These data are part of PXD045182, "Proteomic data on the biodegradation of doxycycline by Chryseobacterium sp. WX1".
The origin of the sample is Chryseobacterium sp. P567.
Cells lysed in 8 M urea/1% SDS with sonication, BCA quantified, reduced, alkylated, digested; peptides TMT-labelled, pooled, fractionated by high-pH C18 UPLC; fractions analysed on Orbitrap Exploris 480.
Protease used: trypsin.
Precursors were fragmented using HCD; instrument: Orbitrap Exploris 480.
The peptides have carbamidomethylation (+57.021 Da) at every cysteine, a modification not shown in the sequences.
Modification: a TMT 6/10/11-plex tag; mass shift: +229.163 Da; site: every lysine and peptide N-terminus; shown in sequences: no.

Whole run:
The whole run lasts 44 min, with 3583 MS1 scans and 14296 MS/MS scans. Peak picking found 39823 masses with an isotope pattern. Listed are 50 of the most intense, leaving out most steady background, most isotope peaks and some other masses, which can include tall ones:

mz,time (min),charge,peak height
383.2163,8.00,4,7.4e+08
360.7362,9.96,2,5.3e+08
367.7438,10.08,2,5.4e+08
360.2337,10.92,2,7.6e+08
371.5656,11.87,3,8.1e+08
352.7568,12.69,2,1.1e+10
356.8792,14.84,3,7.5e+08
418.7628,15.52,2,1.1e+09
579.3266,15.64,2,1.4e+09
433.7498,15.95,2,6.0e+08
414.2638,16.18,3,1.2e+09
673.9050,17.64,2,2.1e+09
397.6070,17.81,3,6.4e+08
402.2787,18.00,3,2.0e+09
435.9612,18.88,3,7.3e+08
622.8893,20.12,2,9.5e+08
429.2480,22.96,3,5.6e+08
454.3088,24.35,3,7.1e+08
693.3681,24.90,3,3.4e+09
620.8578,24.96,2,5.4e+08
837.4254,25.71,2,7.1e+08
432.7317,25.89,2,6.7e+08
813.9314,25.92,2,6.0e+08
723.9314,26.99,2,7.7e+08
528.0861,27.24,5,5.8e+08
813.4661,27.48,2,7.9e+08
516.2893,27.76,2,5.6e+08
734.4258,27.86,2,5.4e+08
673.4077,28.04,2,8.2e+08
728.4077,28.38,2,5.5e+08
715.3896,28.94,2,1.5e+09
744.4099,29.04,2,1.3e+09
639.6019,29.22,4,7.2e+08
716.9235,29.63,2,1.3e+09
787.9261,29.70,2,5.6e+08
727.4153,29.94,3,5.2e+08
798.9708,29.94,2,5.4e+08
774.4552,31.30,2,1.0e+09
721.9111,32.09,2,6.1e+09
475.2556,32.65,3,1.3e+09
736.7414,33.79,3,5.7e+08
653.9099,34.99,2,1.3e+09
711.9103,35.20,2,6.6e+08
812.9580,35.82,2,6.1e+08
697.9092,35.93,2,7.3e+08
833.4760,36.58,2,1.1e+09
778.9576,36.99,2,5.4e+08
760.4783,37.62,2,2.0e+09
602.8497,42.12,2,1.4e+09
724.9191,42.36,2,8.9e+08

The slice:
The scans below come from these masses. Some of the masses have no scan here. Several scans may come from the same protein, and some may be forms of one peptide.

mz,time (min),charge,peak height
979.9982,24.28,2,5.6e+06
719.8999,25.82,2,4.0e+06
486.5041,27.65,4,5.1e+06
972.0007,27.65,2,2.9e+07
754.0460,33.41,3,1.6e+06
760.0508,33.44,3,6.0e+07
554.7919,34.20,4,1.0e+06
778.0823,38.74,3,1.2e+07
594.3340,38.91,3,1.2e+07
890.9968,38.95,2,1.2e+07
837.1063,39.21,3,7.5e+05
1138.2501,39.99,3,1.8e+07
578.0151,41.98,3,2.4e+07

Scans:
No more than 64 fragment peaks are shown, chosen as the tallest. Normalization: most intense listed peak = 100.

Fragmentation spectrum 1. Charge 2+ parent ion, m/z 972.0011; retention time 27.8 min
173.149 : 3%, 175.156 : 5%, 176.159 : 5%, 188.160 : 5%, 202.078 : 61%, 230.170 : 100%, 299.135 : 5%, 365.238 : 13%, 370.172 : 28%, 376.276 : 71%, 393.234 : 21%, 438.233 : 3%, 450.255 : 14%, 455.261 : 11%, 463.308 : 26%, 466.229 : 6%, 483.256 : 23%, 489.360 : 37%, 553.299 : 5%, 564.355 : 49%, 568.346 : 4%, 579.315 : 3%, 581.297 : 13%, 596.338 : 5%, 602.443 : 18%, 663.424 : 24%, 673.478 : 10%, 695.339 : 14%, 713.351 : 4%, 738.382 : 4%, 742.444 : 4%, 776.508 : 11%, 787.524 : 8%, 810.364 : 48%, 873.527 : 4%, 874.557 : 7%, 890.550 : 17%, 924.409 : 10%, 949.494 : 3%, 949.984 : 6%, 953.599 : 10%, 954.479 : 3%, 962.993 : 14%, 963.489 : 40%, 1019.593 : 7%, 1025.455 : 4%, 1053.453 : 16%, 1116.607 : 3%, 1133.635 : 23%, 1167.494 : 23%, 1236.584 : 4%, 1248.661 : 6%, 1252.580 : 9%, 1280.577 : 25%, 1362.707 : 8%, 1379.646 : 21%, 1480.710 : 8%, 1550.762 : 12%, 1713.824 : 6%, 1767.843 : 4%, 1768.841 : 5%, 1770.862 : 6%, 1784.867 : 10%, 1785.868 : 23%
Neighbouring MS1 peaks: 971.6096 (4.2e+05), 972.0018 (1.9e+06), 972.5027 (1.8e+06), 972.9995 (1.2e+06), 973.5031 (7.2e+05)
Labelled peaks: y1 (376.28); y2 (463.31); y3 (564.36); y4 (663.42); y5 (776.51); y6 (890.55); y7 (1019.59); y8 (1133.64); y9 (1248.66); y10 (1362.71); y12 (1550.76); b1 (393.23); b2 (450.26); b3 (581.30); b4 (695.34); b5 (810.36); b6 (924.41); b7 (1053.45); b8 (1167.49); b9 (1280.58); b10 (1379.65); y6-NH3 (873.53); y8-NH3 (1116.61); a1 (365.24); a3 (553.30); a7 (1025.46); a9 (1252.58); p-H2O^2+ (962.99); p-NH3^2+ (963.49); intact tag (230.17)
Peptide call: YGMNDNENLVTSK
Confidence: 0.99
Other candidates: nothing close
Source protein: PorT family protein (EU348_09140, A0A411DLV0, Chryseobacterium indologenes)

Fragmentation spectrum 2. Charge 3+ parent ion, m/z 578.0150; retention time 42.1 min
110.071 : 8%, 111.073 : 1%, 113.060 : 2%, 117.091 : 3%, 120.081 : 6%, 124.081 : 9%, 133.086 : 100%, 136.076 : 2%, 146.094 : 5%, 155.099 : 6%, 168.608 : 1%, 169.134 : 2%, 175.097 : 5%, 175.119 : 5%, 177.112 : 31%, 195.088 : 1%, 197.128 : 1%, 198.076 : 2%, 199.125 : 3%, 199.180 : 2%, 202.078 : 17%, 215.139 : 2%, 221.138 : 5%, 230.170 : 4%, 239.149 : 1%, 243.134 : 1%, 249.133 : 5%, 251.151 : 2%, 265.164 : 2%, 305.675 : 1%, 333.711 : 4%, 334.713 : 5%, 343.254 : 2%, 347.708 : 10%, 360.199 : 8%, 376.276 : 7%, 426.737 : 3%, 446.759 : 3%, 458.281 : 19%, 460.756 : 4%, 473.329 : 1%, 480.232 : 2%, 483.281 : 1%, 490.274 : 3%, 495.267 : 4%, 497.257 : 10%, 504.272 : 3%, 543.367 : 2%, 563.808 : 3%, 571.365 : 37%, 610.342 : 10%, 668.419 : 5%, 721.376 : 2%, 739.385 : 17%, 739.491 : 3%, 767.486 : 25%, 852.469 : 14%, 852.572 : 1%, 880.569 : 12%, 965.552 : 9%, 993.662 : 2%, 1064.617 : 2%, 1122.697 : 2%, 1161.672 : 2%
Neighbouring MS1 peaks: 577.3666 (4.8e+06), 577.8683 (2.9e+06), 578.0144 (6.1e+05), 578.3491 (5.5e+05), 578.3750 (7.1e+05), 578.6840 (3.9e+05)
Labelled peaks: y1 (175.12); y3 (360.20); y4 (497.26); y4^2+ (249.13); y5 (610.34); y5^2+ (305.68); y6 (739.39); y7 (852.47); y7^2+ (426.74); y8 (965.55); y8^2+ (483.28); y9 (1064.62); y10 (1161.67); b1 (343.25); b2 (458.28); b3 (571.37); b4 (668.42); b5 (767.49); b6 (880.57); b7 (993.66); b8 (1122.70); y4-NH3 (480.23); y6-H2O (721.38); a3 (543.37); a5 (739.49); a6 (852.57); internal PV-CO (169.13); internal HG (195.09); internal PV (197.13); internal LE-CO (215.14); internal LE (243.13); internal LH (251.15); imm H (110.07); intact tag (230.17)
Peptide call: IDIPVLLELHGQR
Confidence: 0.99
Other candidates: nothing close
Source protein: PorT family protein (EU348_09140, A0A411DLV0, Chryseobacterium indologenes)

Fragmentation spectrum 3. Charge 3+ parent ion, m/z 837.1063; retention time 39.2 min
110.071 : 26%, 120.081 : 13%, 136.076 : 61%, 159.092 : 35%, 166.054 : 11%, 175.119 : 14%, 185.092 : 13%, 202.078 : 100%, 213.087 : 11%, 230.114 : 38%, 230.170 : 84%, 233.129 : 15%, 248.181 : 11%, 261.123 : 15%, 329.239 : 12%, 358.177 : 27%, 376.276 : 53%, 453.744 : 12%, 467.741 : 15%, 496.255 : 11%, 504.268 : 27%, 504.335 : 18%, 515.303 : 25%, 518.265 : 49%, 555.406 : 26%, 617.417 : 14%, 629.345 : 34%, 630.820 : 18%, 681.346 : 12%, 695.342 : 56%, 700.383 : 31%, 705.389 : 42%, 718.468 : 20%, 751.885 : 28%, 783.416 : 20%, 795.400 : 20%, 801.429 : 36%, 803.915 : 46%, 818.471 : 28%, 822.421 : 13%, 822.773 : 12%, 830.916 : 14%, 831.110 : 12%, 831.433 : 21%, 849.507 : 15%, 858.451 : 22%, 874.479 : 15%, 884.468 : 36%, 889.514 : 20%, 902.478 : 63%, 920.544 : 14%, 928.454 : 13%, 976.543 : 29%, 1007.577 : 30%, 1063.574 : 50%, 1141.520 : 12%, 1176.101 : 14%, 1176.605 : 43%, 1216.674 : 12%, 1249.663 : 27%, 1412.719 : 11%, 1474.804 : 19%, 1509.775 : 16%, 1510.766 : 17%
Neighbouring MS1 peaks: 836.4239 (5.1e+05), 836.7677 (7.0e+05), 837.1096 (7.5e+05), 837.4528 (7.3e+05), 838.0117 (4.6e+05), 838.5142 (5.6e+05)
Labelled peaks: y1 (175.12); y6 (705.39); y7 (818.47); y8 (889.51); y9 (976.54); y10 (1063.57); y11 (1249.66); y12 (1412.72); y13 (1509.78); y14^2+ (803.92); b1 (329.24); b3 (515.30); b4 (629.35); b5 (700.38); b6 (801.43); b7 (902.48); y14-NH3^2+ (795.40); b6-H2O (783.42); b7-H2O (884.47); a7 (874.48); internal PPY (358.18); imm Y (136.08); imm W (159.09); intact tag (230.17); y13 isotope (1510.77)
Peptide call: VADNATTPPYWSSAISTLQTR via the M+1 peak
Confidence: 0.99
Other candidates: nothing close
Source protein: PorT family protein (EU348_09140, A0A411DLV0, Chryseobacterium indologenes)

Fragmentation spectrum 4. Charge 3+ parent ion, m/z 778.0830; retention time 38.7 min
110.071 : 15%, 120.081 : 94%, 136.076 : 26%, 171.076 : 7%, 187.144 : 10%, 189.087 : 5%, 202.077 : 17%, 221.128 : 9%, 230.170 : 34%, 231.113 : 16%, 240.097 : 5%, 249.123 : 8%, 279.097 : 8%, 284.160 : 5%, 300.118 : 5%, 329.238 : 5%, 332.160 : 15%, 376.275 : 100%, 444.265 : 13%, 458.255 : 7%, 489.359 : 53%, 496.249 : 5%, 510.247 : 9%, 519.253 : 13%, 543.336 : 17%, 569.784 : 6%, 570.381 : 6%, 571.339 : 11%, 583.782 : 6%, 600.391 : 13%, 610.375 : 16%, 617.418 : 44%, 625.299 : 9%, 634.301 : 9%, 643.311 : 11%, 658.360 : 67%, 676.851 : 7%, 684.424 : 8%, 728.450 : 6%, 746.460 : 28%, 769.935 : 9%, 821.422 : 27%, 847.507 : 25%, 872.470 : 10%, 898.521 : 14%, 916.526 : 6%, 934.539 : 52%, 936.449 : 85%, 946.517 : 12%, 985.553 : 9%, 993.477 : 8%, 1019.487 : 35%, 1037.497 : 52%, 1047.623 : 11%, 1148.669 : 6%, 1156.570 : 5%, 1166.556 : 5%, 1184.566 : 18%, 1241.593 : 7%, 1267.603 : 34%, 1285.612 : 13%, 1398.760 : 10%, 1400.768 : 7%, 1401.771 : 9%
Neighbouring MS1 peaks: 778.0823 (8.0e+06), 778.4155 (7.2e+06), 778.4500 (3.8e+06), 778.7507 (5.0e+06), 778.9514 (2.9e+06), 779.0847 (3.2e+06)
Labelled peaks: y1 (376.28); y2 (489.36); y3 (617.42); y4 (746.46); y5 (847.51); y6 (934.54); y7 (1047.62); y8 (1148.67); b1 (329.24); b2 (444.27); b3 (543.34); b4 (658.36); b5 (821.42); b6 (936.45); b7 (1037.50); b8 (1184.57); b9 (1285.61); y3-NH3 (600.39); y4-H2O (728.45); y6-H2O (916.53); b7-H2O (1019.49); b8-H2O (1166.56); b9-H2O (1267.60); a8 (1156.57); internal ST-H2O (171.08); internal ST (189.09); internal TF-CO (221.13); internal TF-H2O (231.11); internal TF (249.12); internal DY (279.10); imm F (120.08); imm Y (136.08); intact tag (230.17)
Peptide call: VDVDYDTFTISTEQIK
Confidence: 0.99
Other candidates: nothing close
Source protein: DegT/DnrJ/EryC1/StrS family aminotransferase (EG352_00270, A0AAD0YS62, Chryseobacterium indologenes)

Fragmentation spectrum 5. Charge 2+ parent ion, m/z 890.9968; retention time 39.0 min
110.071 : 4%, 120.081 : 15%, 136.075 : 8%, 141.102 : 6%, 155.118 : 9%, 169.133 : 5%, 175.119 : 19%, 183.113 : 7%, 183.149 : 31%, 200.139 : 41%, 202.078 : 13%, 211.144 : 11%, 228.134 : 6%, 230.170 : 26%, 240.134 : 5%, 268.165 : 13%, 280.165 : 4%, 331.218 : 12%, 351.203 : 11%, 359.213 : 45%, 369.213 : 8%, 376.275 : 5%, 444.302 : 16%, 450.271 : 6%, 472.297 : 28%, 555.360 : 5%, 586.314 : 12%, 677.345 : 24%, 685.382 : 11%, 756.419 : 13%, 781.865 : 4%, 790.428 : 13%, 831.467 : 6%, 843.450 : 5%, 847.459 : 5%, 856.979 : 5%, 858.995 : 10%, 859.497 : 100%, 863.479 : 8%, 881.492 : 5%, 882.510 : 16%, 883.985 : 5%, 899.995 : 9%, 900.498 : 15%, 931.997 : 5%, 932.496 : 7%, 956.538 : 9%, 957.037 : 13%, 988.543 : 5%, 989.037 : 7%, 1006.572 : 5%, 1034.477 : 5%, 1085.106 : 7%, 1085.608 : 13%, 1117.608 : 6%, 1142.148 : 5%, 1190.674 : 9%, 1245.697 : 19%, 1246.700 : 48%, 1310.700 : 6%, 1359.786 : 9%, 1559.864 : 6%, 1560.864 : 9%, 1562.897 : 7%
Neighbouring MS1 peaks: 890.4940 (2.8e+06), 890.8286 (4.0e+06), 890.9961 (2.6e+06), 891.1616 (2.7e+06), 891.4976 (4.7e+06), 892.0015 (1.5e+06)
Labelled peaks: y1 (175.12); y5 (555.36); y7 (881.49); b1 (359.21); b2 (472.30); b6 (900.50); y6-NH3^2+ (351.20); y11-CH4SO (1245.70); a1 (331.22); a2 (444.30); p-CH4SO^2+ (859.00); internal PVA (268.17); imm Y (136.08); intact tag (230.17)
Peptide call: EIPAM[Oxidation]IYYPVALR
Confidence: 0.90
Other candidates: nothing close
Source protein: DegT/DnrJ/EryC1/StrS family aminotransferase (EG352_00270, A0AAD0YS62, Chryseobacterium indologenes)

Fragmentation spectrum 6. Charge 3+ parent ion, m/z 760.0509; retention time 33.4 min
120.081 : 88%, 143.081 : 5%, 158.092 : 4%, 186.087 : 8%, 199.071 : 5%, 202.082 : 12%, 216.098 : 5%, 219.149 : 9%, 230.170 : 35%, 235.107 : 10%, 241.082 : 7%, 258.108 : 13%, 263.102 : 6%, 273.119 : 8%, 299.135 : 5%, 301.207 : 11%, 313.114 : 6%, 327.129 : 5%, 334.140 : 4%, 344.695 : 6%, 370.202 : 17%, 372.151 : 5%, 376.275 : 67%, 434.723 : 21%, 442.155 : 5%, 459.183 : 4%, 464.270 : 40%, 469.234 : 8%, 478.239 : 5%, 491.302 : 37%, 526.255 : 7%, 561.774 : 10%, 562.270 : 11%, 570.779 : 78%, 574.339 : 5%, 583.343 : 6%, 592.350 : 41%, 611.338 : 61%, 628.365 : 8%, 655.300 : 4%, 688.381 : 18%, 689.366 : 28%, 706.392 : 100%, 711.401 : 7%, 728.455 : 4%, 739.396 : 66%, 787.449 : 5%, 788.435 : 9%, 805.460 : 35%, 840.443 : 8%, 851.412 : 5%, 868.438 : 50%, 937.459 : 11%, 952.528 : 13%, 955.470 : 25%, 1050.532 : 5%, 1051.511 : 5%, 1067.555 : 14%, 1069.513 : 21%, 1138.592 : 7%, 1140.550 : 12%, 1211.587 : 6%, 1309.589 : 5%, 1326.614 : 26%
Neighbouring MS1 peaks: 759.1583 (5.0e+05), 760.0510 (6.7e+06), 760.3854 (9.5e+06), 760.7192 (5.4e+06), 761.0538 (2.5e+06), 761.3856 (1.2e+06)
Labelled peaks: y1 (376.28); y2 (491.30); y3 (592.35); y4 (706.39); y5 (805.46); y6 (952.53); y7 (1067.56); y8 (1138.59); b1 (301.21); b2 (464.27); b3 (611.34); b4 (739.40); b5 (868.44); b6 (955.47); b7 (1069.51); b8 (1140.55); b9 (1211.59); b10 (1326.61); y3-H2O (574.34); y4-H2O (688.38); y4-NH3 (689.37); y4-H2O^2+ (344.70); y5-H2O (787.45); y5-NH3 (788.44); y7-NH3 (1050.53); b5-NH3 (851.41); b6-H2O (937.46); b7-H2O (1051.51); b10-NH3 (1309.59); a3 (583.34); a4 (711.40); a5 (840.44); internal AA (143.08); internal NA-CO (158.09); internal NA (186.09); internal SN (202.08); internal NT (216.10); internal DF-CO (235.11); internal QE (258.11); internal DF (263.10); internal SNA (273.12); internal ADF (334.14); internal NAAD (372.15); internal QESN (459.18); imm F (120.08); intact tag (230.17)
Peptide call: AYFQESNAADFVNTDK
Confidence: 0.99
Other candidates: nothing close
Source protein: a variant or close relative of DegT/DnrJ/EryC1/StrS family aminotransferase (EG352_00270, A0AAD0YS62, Chryseobacterium indologenes)

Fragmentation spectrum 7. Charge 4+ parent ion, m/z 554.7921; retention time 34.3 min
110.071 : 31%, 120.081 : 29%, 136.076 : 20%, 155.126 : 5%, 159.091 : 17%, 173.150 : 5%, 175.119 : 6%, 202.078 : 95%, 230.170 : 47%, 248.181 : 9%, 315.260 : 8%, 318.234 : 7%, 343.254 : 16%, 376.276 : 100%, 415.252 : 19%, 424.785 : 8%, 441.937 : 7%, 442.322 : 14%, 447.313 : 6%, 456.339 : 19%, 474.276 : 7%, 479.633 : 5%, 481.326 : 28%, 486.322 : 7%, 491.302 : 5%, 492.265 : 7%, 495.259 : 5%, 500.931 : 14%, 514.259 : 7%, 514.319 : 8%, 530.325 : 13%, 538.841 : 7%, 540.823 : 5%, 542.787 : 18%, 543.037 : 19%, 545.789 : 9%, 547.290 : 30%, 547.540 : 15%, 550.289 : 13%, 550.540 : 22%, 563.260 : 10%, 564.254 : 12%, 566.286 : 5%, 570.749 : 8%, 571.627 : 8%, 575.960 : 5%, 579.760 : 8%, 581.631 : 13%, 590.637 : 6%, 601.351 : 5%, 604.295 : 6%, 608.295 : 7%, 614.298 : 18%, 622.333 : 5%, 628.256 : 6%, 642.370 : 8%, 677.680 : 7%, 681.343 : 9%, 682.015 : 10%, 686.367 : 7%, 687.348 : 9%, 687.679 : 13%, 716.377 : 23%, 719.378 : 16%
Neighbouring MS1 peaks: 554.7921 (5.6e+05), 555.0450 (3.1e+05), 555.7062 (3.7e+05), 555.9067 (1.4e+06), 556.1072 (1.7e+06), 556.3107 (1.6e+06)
Labelled peaks: y1 (376.28); y2 (491.30); y3^2+ (424.79); y4^2+ (481.33); y5^2+ (538.84); y6^2+ (622.33); y8^3+ (500.93); b2 (415.25); b3 (514.32); b4 (601.35); b5 (716.38); y2-NH3 (474.28); y5-NH3^2+ (530.33); a3 (486.32); p-H2O^4+ (550.29); p-NH3^4+ (550.54); imm W (159.09); intact tag (230.17)
Peptide call: ANVSDAWEDIKDK + a calcium ion in place of two protons (+37.947 Da) (site open)
Confidence: 0.90
Other candidates: nothing close
Source protein: YtxH domain-containing protein (EU348_21415, A0A411DTF5, Chryseobacterium indologenes)

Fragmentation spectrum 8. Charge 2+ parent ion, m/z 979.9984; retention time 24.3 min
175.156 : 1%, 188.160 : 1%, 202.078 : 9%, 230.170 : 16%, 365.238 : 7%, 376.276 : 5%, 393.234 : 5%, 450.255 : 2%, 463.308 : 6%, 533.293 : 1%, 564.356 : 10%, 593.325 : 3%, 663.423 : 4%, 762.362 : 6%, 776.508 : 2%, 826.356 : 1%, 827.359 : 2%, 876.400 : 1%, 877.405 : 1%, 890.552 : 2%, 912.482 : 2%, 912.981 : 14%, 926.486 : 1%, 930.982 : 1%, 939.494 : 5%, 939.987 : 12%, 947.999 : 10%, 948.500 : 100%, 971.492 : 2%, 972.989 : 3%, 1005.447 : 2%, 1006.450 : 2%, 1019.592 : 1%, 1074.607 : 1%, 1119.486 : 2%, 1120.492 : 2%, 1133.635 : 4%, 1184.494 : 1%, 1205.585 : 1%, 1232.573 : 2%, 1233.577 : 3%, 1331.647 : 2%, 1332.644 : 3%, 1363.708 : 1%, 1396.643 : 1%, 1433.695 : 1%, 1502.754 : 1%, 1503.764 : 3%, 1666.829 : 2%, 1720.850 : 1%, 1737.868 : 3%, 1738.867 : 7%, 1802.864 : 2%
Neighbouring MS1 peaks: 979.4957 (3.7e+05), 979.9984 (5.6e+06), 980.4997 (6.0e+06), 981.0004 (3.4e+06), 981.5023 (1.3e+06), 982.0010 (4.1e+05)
Compared with scan 1, the neutral mass is about 15.99 Da heavier. The peaks in common include that scan's y1, y2, y3, y4, y5, y6, y7 and y8. Shifted by that mass: that scan's b5 to 826.36.
Labelled peaks: y1 (376.28); y2 (463.31); y3 (564.36); y4 (663.42); y5 (776.51); y6 (890.55); y7 (1019.59); y8 (1133.64); b1 (393.23); b2 (450.26); b5 (826.36); b3-CH4SO (533.29); b5-CH4SO (762.36); b6-CH4SO (876.40); b7-CH4SO (1005.45); b8-CH4SO (1119.49); b9-CH4SO (1232.57); b10-CH4SO (1331.65); a1 (365.24); p-CH4SO^2+ (948.00); p-NH3^2+ (971.49); intact tag (230.17); b6-CH4SO isotope (877.41); b7-CH4SO isotope (1006.45); b8-CH4SO isotope (1120.49); b9-CH4SO isotope (1233.58)
Peptide call: YGM[Oxidation]NDNENLVTSK
Confidence: 0.99
Other candidates: nothing close
Source protein: PorT family protein (EU348_09140, A0A411DLV0, Chryseobacterium indologenes)

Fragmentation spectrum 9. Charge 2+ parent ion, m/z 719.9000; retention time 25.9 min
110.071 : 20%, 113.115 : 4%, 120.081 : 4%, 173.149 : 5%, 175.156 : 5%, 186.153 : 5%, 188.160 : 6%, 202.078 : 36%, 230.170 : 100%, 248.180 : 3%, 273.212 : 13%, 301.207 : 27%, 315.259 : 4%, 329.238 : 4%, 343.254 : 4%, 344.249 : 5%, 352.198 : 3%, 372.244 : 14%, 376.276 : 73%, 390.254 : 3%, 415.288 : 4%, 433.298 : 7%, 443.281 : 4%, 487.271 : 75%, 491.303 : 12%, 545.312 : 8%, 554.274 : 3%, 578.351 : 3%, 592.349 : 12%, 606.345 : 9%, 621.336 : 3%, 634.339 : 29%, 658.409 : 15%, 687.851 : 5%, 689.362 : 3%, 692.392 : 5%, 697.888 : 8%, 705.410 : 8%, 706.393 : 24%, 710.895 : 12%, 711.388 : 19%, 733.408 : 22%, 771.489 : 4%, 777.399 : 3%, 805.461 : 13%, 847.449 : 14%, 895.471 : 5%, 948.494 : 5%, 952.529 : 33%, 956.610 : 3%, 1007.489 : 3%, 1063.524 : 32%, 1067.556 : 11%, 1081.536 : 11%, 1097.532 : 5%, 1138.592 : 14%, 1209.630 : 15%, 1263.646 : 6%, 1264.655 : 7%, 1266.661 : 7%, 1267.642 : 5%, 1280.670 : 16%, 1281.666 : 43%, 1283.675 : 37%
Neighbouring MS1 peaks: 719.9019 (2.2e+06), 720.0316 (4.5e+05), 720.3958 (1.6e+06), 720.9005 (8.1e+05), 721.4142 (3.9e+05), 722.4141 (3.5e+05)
Relative to scan 6, this peptide measures about 839.35 Da lighter. The peaks in common include that scan's y1, y2, y3, y4, y5, y6, y7 and y8. Shifted by that mass: that scan's b9 to 372.24 (b2 here), b10 to 487.27 (b3 here).
Labelled peaks: y1 (376.28); y2 (491.30); y3 (592.35); y4 (706.39); y5 (805.46); y6 (952.53); y7 (1067.56); y8 (1138.59); b1 (301.21); b2 (372.24); b3 (487.27); b4 (634.34); b5 (733.41); b6 (847.45); b7 (948.49); b8 (1063.52); y4-NH3 (689.36); a1 (273.21); a2 (344.25); a4 (606.35); a5 (705.41); p-H2O^2+ (710.90); p-NH3^2+ (711.39); imm F (120.08); intact tag (230.17)
Peptide call: AADFVNTDK
Confidence: 0.99
Other candidates: nothing close
Source protein: a variant or close relative of DegT/DnrJ/EryC1/StrS family aminotransferase (EG352_00270, A0AAD0YS62, Chryseobacterium indologenes)

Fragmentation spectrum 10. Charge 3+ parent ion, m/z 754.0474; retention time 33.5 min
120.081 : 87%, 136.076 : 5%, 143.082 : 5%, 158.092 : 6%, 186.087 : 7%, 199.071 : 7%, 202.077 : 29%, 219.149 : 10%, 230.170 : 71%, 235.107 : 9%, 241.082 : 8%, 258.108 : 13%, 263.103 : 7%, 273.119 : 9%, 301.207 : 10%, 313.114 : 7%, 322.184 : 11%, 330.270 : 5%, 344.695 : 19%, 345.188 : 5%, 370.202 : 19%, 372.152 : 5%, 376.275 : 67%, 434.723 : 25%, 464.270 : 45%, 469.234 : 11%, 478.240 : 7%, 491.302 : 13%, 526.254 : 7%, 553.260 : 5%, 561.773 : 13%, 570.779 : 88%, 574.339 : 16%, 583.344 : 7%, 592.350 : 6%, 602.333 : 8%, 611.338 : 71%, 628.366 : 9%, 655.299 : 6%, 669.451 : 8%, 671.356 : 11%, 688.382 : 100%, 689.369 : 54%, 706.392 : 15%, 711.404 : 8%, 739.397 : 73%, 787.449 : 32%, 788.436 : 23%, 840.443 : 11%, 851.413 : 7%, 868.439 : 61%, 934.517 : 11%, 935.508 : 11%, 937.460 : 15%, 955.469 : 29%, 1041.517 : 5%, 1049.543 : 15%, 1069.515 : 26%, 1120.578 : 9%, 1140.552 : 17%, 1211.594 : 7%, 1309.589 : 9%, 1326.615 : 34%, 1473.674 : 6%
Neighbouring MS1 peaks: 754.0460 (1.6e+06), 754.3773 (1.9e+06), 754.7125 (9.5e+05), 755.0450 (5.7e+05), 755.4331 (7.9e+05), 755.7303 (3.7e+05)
Labelled peaks: no ion series assigned
Peptide call: unassigned

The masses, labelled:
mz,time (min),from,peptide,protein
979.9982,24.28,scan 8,YGM[Oxidation]NDNENLVTSK,PorT family protein (A0A411DLV0)
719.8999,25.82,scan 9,AADFVNTDK,a variant or close relative of DegT/DnrJ/EryC1/StrS family aminotransferase (A0AAD0YS62)
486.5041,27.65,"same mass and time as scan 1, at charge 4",YGMNDNENLVTSK,PorT family protein (A0A411DLV0)
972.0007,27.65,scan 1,YGMNDNENLVTSK,PorT family protein (A0A411DLV0)
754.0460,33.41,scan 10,unknown,-
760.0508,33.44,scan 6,AYFQESNAADFVNTDK,a variant or close relative of DegT/DnrJ/EryC1/StrS family aminotransferase (A0AAD0YS62)
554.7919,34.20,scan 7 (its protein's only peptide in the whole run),"ANVSDAWEDIKDK plus a calcium ion in place of two protons (+37.947 Da), site not determined",YtxH domain-containing protein (A0A411DTF5) (rests on one peptide)
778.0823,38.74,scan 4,VDVDYDTFTISTEQIK,DegT/DnrJ/EryC1/StrS family aminotransferase (A0AAD0YS62)
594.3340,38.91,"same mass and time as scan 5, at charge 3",EIPAM[Oxidation]IYYPVALR,DegT/DnrJ/EryC1/StrS family aminotransferase (A0AAD0YS62)
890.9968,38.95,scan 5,EIPAM[Oxidation]IYYPVALR,DegT/DnrJ/EryC1/StrS family aminotransferase (A0AAD0YS62)
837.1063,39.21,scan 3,VADNATTPPYWSSAISTLQTR via the M+1 peak,PorT family protein (A0A411DLV0)
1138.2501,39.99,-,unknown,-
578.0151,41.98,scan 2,IDIPVLLELHGQR,PorT family protein (A0A411DLV0)

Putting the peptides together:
- Scans 1, 2, 3 and 8: 3 peptides of PorT family protein (EU348_09140, A0A411DLV0, Chryseobacterium indologenes). These scans cover residues 62-74, 147-159 and 231-251 of its 260 residues.
- Scans 4, 5, 6 and 9: 4 peptides of DegT/DnrJ/EryC1/StrS family aminotransferase (EG352_00270, A0AAD0YS62, Chryseobacterium indologenes) or of its close relatives.